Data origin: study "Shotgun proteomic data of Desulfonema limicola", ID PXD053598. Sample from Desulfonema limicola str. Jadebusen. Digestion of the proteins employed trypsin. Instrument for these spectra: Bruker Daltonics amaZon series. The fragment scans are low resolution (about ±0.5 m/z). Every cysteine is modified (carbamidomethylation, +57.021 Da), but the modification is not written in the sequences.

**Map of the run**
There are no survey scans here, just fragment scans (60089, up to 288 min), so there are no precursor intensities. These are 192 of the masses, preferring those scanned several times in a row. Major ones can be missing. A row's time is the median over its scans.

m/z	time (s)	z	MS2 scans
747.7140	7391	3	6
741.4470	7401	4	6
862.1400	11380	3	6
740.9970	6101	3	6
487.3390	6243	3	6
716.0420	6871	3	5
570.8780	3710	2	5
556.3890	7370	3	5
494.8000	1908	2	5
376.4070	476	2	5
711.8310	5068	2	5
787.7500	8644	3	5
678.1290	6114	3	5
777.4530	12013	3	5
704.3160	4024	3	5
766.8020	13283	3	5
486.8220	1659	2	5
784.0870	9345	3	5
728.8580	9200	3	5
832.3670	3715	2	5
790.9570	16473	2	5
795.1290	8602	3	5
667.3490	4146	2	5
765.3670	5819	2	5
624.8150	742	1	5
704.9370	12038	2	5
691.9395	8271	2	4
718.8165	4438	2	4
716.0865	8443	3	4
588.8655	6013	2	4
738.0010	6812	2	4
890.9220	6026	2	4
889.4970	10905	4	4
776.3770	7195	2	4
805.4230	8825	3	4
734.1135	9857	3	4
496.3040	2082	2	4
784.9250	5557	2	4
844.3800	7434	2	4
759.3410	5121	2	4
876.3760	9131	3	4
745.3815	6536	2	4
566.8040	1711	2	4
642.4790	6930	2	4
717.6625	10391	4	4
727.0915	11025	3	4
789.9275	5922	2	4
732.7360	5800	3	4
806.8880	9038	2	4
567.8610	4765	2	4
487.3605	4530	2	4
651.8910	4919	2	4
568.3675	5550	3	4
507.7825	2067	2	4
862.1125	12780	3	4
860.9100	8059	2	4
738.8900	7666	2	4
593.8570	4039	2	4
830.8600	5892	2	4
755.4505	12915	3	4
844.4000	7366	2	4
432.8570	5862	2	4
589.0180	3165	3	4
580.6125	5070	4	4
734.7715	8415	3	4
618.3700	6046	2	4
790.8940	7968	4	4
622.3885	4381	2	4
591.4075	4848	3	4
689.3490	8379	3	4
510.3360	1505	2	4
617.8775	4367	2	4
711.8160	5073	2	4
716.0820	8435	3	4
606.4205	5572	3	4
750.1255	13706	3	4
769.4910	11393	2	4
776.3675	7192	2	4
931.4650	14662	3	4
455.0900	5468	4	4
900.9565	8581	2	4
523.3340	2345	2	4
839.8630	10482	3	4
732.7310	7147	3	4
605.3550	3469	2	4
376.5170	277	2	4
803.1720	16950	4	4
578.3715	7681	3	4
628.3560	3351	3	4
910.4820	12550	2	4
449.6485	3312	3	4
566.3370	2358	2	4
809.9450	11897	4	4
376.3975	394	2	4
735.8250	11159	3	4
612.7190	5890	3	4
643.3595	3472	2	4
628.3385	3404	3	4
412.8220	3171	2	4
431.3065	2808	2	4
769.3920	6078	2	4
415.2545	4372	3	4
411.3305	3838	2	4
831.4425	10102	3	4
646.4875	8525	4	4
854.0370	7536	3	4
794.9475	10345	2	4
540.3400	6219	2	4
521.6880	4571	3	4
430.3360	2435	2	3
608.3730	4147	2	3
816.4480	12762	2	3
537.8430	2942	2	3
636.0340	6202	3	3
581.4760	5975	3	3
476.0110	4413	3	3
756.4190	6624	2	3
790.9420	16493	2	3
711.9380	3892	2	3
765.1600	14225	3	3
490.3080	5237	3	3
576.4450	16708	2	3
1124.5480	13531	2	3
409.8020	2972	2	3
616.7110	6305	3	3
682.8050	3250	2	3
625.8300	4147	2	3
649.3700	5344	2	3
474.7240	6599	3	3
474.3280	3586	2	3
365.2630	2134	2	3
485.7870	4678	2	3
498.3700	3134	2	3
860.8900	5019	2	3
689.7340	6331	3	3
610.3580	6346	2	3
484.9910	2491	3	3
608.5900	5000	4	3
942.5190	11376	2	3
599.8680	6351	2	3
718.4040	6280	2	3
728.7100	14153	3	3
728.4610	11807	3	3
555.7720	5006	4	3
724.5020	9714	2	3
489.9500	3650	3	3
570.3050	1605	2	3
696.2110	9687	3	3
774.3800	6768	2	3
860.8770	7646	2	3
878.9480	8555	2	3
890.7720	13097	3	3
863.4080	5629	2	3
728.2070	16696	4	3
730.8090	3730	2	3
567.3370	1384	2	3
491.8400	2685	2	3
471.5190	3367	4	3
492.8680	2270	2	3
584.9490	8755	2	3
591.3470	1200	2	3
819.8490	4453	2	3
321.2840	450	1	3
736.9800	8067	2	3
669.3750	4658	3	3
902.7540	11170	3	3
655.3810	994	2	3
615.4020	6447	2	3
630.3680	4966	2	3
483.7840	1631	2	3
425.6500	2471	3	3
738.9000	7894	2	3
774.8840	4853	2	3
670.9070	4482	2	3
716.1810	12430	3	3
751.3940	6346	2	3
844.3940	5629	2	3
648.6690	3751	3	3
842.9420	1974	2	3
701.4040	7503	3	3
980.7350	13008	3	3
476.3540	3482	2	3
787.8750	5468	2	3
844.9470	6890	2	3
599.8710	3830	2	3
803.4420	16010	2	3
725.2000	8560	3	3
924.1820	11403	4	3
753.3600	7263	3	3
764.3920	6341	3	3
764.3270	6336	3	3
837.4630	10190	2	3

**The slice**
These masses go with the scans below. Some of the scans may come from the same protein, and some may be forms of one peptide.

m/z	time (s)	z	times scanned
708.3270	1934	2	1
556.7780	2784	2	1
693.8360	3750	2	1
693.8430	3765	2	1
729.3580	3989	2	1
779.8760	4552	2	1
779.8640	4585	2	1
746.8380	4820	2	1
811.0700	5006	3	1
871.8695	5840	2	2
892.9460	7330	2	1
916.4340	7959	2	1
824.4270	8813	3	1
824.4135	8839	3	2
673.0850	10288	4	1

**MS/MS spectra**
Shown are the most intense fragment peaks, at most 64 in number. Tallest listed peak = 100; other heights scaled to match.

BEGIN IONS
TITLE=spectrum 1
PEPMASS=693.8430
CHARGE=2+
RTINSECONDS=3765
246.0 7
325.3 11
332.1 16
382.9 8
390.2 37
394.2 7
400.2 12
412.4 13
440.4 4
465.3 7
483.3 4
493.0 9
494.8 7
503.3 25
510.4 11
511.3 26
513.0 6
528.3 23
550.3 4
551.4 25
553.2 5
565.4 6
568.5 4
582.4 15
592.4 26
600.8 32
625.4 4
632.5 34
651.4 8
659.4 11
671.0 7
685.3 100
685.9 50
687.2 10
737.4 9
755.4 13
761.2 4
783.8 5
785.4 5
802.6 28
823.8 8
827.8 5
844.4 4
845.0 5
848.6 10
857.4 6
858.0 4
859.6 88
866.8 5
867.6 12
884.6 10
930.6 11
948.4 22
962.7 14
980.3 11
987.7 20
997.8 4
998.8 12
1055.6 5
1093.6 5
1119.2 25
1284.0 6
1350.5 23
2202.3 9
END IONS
Peak labels:
390.2  y4
503.3  y5 +I
632.5  y6 +E
802.6  y8 +GL
859.6  y9 +G
930.6  y10 +A
987.7  y11 +G
551.4  y12 2+ +N
600.8  y13 2+ +V
400.2  b4
528.3  b6 +GA
755.4  b9 +GGL
884.6  b10 +E
997.8  b11 +I
785.4  y8-NH3
440.4  b5-NH3
510.4  b6-H2O
511.3  b6-NH3
568.5  b7-NH3
625.4  b8-NH3
737.4  b9-H2O
867.6  b10-NH3
1093.6  b13-H2O
685.3  precursor-H2O 2+
Candidates, best first:
#1 ADVNGAGGLEIGGEK, probability 0.99
Source protein: Amino acid ABC transporter, substrate binding protein (dnl_43310, A0A975GHW3)

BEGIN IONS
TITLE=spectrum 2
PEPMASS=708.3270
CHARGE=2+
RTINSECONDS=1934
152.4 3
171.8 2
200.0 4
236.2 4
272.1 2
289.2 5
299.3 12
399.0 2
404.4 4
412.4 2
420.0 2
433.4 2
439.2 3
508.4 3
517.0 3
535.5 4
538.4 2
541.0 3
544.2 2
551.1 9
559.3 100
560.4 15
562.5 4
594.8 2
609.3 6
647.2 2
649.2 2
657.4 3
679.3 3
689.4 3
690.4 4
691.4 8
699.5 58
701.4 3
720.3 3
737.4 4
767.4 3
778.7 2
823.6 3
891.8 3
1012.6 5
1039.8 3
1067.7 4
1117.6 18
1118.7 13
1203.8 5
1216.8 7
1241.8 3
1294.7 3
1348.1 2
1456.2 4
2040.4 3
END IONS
Peak labels:
289.2  y2 +NR
404.4  y3 +D
679.3  y5 +CD
1117.6  y10
559.3  y10 2+
1216.8  y11 +V
299.3  b3 +QAV
737.4  b8
1012.6  b10 +CD
1241.8  b12 +DN
272.1  y2-NH3
699.5  precursor-H2O 2+
1118.7  y10 M+1
Candidates, best first:
#1 QAVPGGQVCDDNR, probability 0.99
Source protein: Amino acid ABC transporter, substrate binding protein (dnl_43310, A0A975GHW3)

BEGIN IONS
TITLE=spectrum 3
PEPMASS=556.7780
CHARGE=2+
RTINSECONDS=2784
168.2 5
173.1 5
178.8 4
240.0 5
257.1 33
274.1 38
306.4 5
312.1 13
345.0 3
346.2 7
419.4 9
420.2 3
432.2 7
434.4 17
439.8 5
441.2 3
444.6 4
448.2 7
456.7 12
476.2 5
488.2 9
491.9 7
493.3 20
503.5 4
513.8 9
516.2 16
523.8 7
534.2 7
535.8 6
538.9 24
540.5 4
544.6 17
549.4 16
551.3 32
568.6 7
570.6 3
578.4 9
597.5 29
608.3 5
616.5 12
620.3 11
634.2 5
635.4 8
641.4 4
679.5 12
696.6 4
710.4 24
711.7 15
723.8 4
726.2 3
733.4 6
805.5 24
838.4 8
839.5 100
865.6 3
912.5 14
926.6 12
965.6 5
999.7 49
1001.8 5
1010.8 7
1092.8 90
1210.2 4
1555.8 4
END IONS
Peak labels:
434.4  y4
597.5  y5 +Y
710.4  y6 +L
839.5  y7 +E
999.7  y8 +C
274.1  b2 +IC
516.2  b4 +EL
679.5  b5 +Y
865.6  b7 +EG
Candidates, best first:
#1 ICELYEGTK, probability 0.90
Source protein: Acyl-CoA dehydrogenase (acdA1, A0A975B665)

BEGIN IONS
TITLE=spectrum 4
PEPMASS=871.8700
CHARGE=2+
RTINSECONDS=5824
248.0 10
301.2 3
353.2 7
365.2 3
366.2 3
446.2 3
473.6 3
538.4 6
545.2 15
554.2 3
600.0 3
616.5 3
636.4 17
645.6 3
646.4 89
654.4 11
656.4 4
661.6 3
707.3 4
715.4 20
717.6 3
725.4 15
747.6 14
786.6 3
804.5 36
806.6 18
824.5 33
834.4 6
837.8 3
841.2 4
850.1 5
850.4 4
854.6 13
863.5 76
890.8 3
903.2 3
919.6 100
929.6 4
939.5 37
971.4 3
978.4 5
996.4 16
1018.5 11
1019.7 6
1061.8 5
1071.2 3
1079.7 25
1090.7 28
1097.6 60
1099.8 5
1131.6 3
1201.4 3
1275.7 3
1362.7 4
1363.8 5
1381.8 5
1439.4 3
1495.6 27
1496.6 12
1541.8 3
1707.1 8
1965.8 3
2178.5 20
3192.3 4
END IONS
Peak labels:
646.4  y5
747.6  y6 +T
804.5  y7 +G
919.6  y8 +D
1018.5  y9 +V
545.2  y10 2+ +A
1275.7  y12 +SV
654.4  b6
725.4  b7 +A
824.5  b8 +V
939.5  b9 +D
996.4  b10 +G
1097.6  b11 +T
1495.6  b14 +PWD
786.6  y7-H2O
636.4  b6-H2O
707.3  b7-H2O
806.6  b8-H2O
978.4  b10-H2O
1079.7  b11-H2O
1362.7  b13-H2O
1496.6  b14 M+1
Candidates, best first:
#1 SGCYSVAVDGTPWDTK, probability 0.99
Source protein: Tmc redox complex, Uncharacterized protein (tmcD, A0A975GJ51)

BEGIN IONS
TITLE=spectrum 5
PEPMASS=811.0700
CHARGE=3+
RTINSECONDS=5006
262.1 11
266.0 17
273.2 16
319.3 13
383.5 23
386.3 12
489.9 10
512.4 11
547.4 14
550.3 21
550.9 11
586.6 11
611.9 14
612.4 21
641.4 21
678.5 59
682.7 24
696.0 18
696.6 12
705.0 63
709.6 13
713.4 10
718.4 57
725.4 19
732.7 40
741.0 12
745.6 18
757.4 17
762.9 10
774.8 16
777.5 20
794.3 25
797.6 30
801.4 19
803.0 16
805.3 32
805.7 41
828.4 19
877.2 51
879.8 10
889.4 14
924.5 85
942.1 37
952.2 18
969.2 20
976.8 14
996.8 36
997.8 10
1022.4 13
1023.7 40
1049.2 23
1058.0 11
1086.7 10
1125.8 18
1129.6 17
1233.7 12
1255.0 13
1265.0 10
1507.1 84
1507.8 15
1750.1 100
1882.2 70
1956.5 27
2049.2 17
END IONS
Peak labels:
319.3  y3 +GSR
550.3  y5 +CA
678.5  y6 +Q
777.5  y7 +V
924.5  y8 +F
1023.7  y9 +V
512.4  y9 2+
718.4  y13 2+
1507.1  y14 +A
1750.1  y16 +DK
976.8  y18 2+ +SD
2049.2  y19 +P
383.5  b3 +IIR
682.7  b6 +PSD
797.6  b7 +D
996.8  b9 +KA
547.4  b10 2+ +P
611.9  b11 2+ +E
705.0  b13 2+ +SV
828.4  b15 2+ +VF
1882.2  b17 +VQ
709.6  y13-H2O 2+
696.0  b13-H2O 2+
805.3  precursor-H2O 3+
997.8  b9 M+1
Candidates, best first:
#1 IIRPSDDKAPESVVFVQCAGSR, probability 0.99
Source protein: Quinone interacting membrane bound oxidoreductase, subunit A (qmoA, A0A975GFN5)

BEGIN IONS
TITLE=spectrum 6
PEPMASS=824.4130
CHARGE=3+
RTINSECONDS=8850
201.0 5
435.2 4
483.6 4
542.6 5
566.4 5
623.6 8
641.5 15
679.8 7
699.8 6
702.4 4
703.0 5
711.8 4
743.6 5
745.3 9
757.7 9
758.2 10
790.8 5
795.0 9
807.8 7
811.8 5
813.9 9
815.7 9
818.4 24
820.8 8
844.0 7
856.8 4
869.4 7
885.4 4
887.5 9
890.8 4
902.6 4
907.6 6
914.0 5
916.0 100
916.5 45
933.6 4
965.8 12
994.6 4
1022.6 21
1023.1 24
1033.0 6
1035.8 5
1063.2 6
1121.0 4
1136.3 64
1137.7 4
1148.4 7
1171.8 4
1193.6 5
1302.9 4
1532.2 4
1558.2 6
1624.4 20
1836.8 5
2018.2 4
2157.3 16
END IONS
Peak labels:
887.5  y7
1302.9  y11
745.3  y12 2+ +W
844.0  y14 2+ +VV
916.0  y16 2+ +GS
965.8  y17 2+ +V
1022.6  y18 2+ +N
2157.3  y19 +L
1136.3  y20 2+ +N
542.6  b5
641.5  b6 +V
699.8  b14 2+
869.4  y7-H2O
623.6  b6-H2O
757.7  y20 3+ or a8
818.4  precursor-H2O 3+
Candidates, best first:
#1 TVNLNVGSVVWATGWEPYDAHR, probability 0.90
Source protein: Quinone interacting membrane bound oxidoreductase, subunit A (qmoA, A0A975GFN5)

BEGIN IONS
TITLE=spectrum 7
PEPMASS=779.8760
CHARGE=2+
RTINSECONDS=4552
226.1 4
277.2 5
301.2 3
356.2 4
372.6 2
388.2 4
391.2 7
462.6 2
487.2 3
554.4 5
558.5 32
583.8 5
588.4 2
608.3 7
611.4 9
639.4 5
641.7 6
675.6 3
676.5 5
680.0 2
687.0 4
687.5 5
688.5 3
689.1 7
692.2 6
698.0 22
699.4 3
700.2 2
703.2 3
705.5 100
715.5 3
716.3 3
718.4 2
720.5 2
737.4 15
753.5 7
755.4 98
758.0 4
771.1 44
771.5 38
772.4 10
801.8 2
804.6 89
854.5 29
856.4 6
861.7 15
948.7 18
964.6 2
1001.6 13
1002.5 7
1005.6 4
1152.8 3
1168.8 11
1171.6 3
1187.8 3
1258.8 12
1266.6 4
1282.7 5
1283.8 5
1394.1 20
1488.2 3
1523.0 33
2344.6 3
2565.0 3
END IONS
Peak labels:
277.2  y2 +EE
391.2  y3 +N
554.4  y4 +Y
611.4  y5 +G
755.4  y7 +GS
854.5  y8 +V
1001.6  y9 +F
1171.6  y11 +GL
1258.8  y12 +S
301.2  b3 +KTA
558.5  b6 +SGL
705.5  b7 +F
804.6  b8 +V
861.7  b9 +G
948.7  b10 +S
1005.6  b11 +G
1168.8  b12 +Y
1282.7  b13 +N
737.4  y7-H2O
687.5  b7-H2O
771.1  precursor-H2O 2+
1002.5  y9 M+1
Candidates, best first:
#1 KTASGLFVGSGYNEE, probability 0.99
Source protein: Single Cache domain-containing protein (dnl_23660, A0A975B747)

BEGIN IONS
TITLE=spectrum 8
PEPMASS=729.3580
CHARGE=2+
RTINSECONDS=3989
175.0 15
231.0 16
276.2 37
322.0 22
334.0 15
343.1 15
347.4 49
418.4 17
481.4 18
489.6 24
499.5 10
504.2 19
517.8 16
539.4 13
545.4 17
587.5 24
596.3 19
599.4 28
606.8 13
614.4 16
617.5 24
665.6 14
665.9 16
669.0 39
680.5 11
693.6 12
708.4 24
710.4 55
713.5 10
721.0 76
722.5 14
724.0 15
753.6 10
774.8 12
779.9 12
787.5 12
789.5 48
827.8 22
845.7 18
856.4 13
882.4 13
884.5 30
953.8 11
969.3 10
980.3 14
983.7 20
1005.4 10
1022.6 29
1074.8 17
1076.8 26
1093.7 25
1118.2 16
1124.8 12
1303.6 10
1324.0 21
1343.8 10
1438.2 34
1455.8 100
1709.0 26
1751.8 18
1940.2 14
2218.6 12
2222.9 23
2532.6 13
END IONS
Peak labels:
175.0  y1 +R
276.2  y2 +T
347.4  y3 +A
418.4  y4 +A
489.6  y5 +A
617.5  y6 +Q
845.7  y8 +ID
1074.8  y10 +DN
587.5  y11 2+ +V
665.6  y13 2+ +VG
499.5  b6
599.4  y6-H2O
481.4  b6-H2O
596.3  b7-NH3
708.4  b8-H2O
1022.6  b11-H2O
1093.7  b12-H2O
Candidates, best first:
#1 AGVGVDNIDQAAATR, probability 0.99
Source protein: D-3-phosphoglycerate dehydrogenase (serA2, A0A975BC59)

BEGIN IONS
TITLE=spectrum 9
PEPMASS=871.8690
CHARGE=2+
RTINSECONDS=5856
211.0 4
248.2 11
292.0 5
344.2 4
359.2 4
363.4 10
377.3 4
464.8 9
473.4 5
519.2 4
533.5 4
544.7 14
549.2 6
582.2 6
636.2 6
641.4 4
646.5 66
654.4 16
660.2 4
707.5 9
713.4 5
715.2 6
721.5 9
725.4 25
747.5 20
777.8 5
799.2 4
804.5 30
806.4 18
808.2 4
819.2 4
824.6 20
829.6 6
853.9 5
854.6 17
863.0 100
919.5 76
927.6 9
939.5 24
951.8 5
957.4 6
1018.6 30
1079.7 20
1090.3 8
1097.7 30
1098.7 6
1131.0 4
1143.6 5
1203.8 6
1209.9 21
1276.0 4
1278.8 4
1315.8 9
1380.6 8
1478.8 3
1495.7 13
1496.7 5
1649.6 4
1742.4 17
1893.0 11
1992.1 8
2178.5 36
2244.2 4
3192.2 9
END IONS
The same precursor as scan 4. Recurring here: scan 4's b9, b11, b14, y5, y6, y7, y8 and y9.
Peak labels:
248.2  y2 +TK
363.4  y3 +D
646.5  y5 +PW
747.5  y6 +T
804.5  y7 +G
919.5  y8 +D
1018.6  y9 +V
654.4  b6
725.4  b7 +A
824.6  b8 +V
939.5  b9 +D
1097.7  b11 +GT
1380.6  b13 +PW
1495.7  b14 +D
636.2  b6-H2O
707.5  b7-H2O
806.4  b8-H2O
863.0  precursor-H2O 2+
1098.7  b11 M+1
1496.7  b14 M+1
Candidates, best first:
#1 SGCYSVAVDGTPWDTK, probability 0.99
Source protein: Tmc redox complex, Uncharacterized protein (tmcD, A0A975GJ51)

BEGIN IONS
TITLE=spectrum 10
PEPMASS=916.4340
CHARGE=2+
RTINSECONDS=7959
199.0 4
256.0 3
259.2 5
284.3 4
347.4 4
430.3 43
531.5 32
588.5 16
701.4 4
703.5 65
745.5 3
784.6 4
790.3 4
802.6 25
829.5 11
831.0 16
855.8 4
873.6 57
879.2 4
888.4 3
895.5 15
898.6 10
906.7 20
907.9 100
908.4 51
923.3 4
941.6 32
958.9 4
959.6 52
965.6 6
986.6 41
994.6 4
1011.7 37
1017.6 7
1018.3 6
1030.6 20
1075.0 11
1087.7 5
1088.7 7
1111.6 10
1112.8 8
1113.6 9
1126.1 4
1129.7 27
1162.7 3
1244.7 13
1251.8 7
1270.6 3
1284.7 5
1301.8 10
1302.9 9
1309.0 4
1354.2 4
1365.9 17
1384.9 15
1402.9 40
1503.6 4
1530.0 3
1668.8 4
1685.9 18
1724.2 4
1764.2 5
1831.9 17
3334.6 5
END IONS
Peak labels:
430.3  y3 +PWK
531.5  y4 +T
588.5  y5 +G
703.5  y6 +D
802.6  y7 +V
873.6  y8 +A
986.6  y9 +I
1087.7  y10 +T
1365.9  y12 +DY
745.5  b6
959.6  b8 +TI
1030.6  b9 +A
1129.7  b10 +V
1244.7  b11 +D
1301.8  b12 +G
1402.9  b13 +T
1685.9  b15 +PW
784.6  y7-H2O
855.8  y8-H2O
829.5  b7-NH3
941.6  b8-H2O
1111.6  b10-H2O
1284.7  b12-NH3
1384.9  b13-H2O
1668.8  b15-NH3
908.4  precursor-NH3 2+
1112.8  b10-H2O M+1
1302.9  b12 M+1
Candidates, best first:
#1 TAMYDYTIAVDGTPWK, probability 0.99
Source protein: Tmc redox complex, Uncharacterized protein (tmcD, A0A975GJ51)

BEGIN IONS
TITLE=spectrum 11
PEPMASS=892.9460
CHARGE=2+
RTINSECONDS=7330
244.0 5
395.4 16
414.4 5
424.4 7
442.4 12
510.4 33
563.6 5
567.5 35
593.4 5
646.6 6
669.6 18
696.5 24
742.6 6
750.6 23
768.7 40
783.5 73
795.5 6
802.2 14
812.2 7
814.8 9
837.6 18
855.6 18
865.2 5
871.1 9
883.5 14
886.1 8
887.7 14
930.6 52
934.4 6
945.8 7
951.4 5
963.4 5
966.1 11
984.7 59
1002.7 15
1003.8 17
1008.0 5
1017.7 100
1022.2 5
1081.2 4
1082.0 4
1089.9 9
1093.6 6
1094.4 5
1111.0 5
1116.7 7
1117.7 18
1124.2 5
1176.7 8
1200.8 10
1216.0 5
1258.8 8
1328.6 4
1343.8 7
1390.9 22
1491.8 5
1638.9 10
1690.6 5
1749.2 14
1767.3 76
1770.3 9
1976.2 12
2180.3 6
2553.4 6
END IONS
Peak labels:
395.4  y3 +TFK
510.4  y4 +D
567.5  y5 +G
696.5  y6 +E
783.5  y7 +S
930.6  y8 +F
1017.7  y9 +S
1116.7  y10 +V
1343.8  y12 +QV
442.4  b5
669.6  b7 +QV
768.7  b8 +V
855.6  b9 +S
1002.7  b10 +F
1089.9  b11 +S
1390.9  b14 +EGD
1491.8  b15 +T
1638.9  b16 +F
424.4  b5-H2O
750.6  b8-H2O
837.6  b9-H2O
984.7  b10-H2O
1200.8  b12-H2O
1258.8  b13-NH3
414.4  a5
Candidates, best first:
#1 TAAVVQVVSFSEGDTFK, probability 0.99
Source protein: Tmc redox complex, Uncharacterized protein (tmcD, A0A975GJ51)

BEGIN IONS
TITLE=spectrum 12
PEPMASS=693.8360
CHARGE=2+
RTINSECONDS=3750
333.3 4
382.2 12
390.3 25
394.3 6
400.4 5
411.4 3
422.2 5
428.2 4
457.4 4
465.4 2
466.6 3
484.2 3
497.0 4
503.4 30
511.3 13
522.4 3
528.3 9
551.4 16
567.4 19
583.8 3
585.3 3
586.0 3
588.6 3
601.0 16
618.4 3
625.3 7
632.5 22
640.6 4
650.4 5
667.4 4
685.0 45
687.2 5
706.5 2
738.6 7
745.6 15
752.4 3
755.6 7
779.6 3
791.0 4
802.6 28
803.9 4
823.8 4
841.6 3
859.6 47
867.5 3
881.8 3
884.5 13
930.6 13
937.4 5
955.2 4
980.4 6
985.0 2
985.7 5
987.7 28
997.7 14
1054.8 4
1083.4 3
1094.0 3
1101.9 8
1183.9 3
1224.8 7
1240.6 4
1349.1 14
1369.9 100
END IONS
The same precursor as scan 1 and at about the same time. Recurring here: scan 1's y5, y6, y8, y9, y10, y11, y12 2+ and y13 2+.
Peak labels:
333.3  y3 +GEK
390.3  y4 +G
503.4  y5 +I
632.5  y6 +E
745.6  y7 +L
802.6  y8 +G
859.6  y9 +G
930.6  y10 +A
987.7  y11 +G
1101.9  y12 +N
551.4  y12 2+
601.0  y13 2+ +V
400.4  b4
457.4  b5 +G
528.3  b6 +A
585.3  b7 +G
755.6  b9 +GL
884.5  b10 +E
997.7  b11 +I
1240.6  b14 +GGE
841.6  y9-H2O
382.2  b4-H2O
511.3  b6-NH3
567.4  b7-H2O
867.5  b10-NH3
685.0  precursor-H2O 2+
Candidates, best first:
#1 ADVNGAGGLEIGGEK, probability 0.99
Source protein: Amino acid ABC transporter, substrate binding protein (dnl_43310, A0A975GHW3)

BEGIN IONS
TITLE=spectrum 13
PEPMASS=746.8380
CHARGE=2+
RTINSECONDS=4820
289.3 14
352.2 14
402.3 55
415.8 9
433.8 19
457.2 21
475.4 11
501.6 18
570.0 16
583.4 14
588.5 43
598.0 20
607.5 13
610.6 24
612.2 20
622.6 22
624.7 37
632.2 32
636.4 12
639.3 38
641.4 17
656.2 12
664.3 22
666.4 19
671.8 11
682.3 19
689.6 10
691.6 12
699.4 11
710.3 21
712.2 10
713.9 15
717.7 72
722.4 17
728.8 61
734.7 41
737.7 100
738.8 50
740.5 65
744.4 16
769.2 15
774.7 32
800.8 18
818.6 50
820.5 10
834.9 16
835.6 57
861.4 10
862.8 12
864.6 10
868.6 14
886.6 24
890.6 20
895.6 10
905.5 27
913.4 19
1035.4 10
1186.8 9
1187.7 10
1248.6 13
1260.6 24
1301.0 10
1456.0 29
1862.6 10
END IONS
Peak labels:
289.3  y2 +NR
402.3  y3 +I
501.6  y4 +V
588.5  y5 +S
717.7  y6 +E
818.6  y7 +T
1248.6  y11
624.7  y11 2+
905.5  b8
699.4  y6-H2O
457.2  b4-H2O
737.7  precursor-H2O 2+
Candidates, best first:
#1 EDDDSLTESVINR, probability 0.99
Source protein: Uncharacterized protein (dnl_52780, A0A975BCL4)

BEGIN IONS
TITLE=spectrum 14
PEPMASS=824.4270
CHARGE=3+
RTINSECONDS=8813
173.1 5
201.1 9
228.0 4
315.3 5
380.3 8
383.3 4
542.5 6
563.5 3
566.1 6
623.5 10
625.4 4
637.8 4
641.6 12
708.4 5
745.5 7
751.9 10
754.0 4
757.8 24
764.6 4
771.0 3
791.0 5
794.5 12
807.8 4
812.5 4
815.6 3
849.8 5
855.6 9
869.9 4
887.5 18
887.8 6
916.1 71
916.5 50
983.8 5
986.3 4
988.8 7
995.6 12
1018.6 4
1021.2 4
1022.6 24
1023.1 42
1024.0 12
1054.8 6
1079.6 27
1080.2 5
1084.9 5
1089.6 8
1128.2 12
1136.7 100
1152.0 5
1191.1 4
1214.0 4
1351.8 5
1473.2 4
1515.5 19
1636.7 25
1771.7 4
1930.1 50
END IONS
Same precursor as scan 6. Shared peaks include scan 6's b5, b6, y7, y16 2+ and y18 2+.
Peak labels:
383.3  y3 +AHR
887.5  y7
566.1  y9 2+ +GW
794.5  y13 2+
916.1  y16 2+ +GSV
1930.1  y17 +V
1022.6  y18 2+ +N
791.0  y21 3+ +VNL
201.1  b2 +TV
315.3  b3 +N
542.5  b5 +LN
641.6  b6 +V
983.8  b10
751.9  y20-H2O 3+
623.5  b6-H2O
173.1  a2
Candidates, best first:
#1 TVNLNVGSVVWATGWEPYDAHR, probability 0.90
Source protein: Quinone interacting membrane bound oxidoreductase, subunit A (qmoA, A0A975GFN5)

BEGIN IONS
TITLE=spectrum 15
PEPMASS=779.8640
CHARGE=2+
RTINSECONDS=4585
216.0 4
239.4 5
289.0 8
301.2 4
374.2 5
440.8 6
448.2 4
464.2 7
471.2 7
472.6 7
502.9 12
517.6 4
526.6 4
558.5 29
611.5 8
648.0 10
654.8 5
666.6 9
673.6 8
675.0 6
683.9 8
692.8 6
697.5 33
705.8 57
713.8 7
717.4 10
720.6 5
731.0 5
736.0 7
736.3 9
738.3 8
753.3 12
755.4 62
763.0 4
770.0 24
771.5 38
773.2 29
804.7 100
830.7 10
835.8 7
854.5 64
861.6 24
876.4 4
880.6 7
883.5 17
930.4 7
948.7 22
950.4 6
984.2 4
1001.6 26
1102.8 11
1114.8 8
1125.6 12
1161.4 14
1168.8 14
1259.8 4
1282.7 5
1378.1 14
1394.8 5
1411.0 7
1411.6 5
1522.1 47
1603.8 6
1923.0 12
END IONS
Same precursor as scan 7. Shared peaks include scan 7's b8, b9, b10, b12, y5, y7, y8 and y9.
Peak labels:
611.5  y5
755.4  y7 +GS
854.5  y8 +V
1001.6  y9 +F
1114.8  y10 +L
301.2  b3 +KTA
558.5  b6 +SGL
705.8  b7 +F
804.7  b8 +V
861.6  b9 +G
948.7  b10 +S
1168.8  b12 +GY
374.2  y3-NH3
1394.8  b14-NH3
697.5  b14-H2O 2+
Candidates, best first:
#1 KTASGLFVGSGYNEE, probability 0.99
Source protein: Single Cache domain-containing protein (dnl_23660, A0A975B747)

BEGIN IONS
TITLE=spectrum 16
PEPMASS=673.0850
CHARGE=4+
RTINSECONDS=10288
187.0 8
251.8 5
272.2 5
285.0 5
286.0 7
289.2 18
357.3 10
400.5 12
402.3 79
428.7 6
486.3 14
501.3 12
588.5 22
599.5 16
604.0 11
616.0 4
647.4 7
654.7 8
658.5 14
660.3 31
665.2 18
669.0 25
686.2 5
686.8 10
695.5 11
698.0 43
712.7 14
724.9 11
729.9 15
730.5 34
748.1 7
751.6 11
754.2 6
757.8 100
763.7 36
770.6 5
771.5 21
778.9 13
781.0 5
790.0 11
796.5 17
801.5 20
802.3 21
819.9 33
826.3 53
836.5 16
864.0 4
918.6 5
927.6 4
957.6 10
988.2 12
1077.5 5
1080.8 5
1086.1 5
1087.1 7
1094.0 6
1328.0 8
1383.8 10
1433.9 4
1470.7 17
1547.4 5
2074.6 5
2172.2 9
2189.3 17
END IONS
Against scan 13, this peptide measures about 1196.65 Da heavier. Shared peaks include that scan's y2, y3, y4 and y5.
Peak labels:
289.2  y2 +NR
402.3  y3 +I
501.3  y4 +V
588.5  y5 +S
660.3  y17 3+
698.0  y18 3+ +I
357.3  b4
486.3  b5 +E
836.5  b15 2+
2189.3  b20
272.2  y2-NH3
801.5  y7-NH3
819.9  y22-H2O 3+
927.6  b17-H2O 2+
2172.2  b20-NH3
1086.1  b20-H2O 2+
599.5  b6 or b11 2+
712.7  b7 or b13-H2O 2+
802.3  y21 3+ or y14-H2O 2+
669.0  precursor-H2O 4+
Candidates, best first:
#1 DVAAELIPIFKEDDDSLTESVINR, probability 0.90
Source protein: Uncharacterized protein (dnl_52780, A0A975BCL4)

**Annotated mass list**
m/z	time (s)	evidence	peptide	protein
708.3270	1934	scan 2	QAVPGGQVCDDNR	Amino acid ABC transporter, substrate binding protein (A0A975GHW3)
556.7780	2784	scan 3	ICELYEGTK	acdA1
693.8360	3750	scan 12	ADVNGAGGLEIGGEK	Amino acid ABC transporter, substrate binding protein (A0A975GHW3)
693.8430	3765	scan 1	ADVNGAGGLEIGGEK	Amino acid ABC transporter, substrate binding protein (A0A975GHW3)
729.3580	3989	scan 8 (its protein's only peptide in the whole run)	AGVGVDNIDQAAATR	serA2 (rests on one peptide)
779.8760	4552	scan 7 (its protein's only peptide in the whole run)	KTASGLFVGSGYNEE	Single Cache domain-containing protein (A0A975B747) (rests on one peptide)
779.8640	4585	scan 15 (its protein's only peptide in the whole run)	KTASGLFVGSGYNEE	Single Cache domain-containing protein (A0A975B747) (rests on one peptide)
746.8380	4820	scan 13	EDDDSLTESVINR	Uncharacterized protein (A0A975BCL4)
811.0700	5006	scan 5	IIRPSDDKAPESVVFVQCAGSR	qmoA
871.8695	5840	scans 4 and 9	SGCYSVAVDGTPWDTK	tmcD
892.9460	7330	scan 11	TAAVVQVVSFSEGDTFK	tmcD
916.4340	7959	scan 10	TAMYDYTIAVDGTPWK	tmcD
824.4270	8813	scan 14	TVNLNVGSVVWATGWEPYDAHR	qmoA
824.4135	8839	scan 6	TVNLNVGSVVWATGWEPYDAHR	qmoA
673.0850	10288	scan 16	DVAAELIPIFKEDDDSLTESVINR	Uncharacterized protein (A0A975BCL4)

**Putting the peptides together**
- Scans 1, 2 and 12: 2 peptides of Amino acid ABC transporter, substrate binding protein (dnl_43310, A0A975GHW3). These scans cover residues 55-69 and 110-122 of its 388 residues.
- Scans 4, 9, 10 and 11: 3 peptides of Tmc redox complex, Uncharacterized protein (tmcD, A0A975GJ51). These scans cover residues 113-129, 132-147 and 169-184 of its 384 residues.
- Scans 5, 6 and 14: 2 peptides of Quinone interacting membrane bound oxidoreductase, subunit A (qmoA, A0A975GFN5). These scans cover residues 184-205 and 237-258 of its 425 residues.
- Scans 13 and 16: 2 peptides of Uncharacterized protein (dnl_52780, A0A975BCL4). These scans cover residues 37-60 of its 62 residues.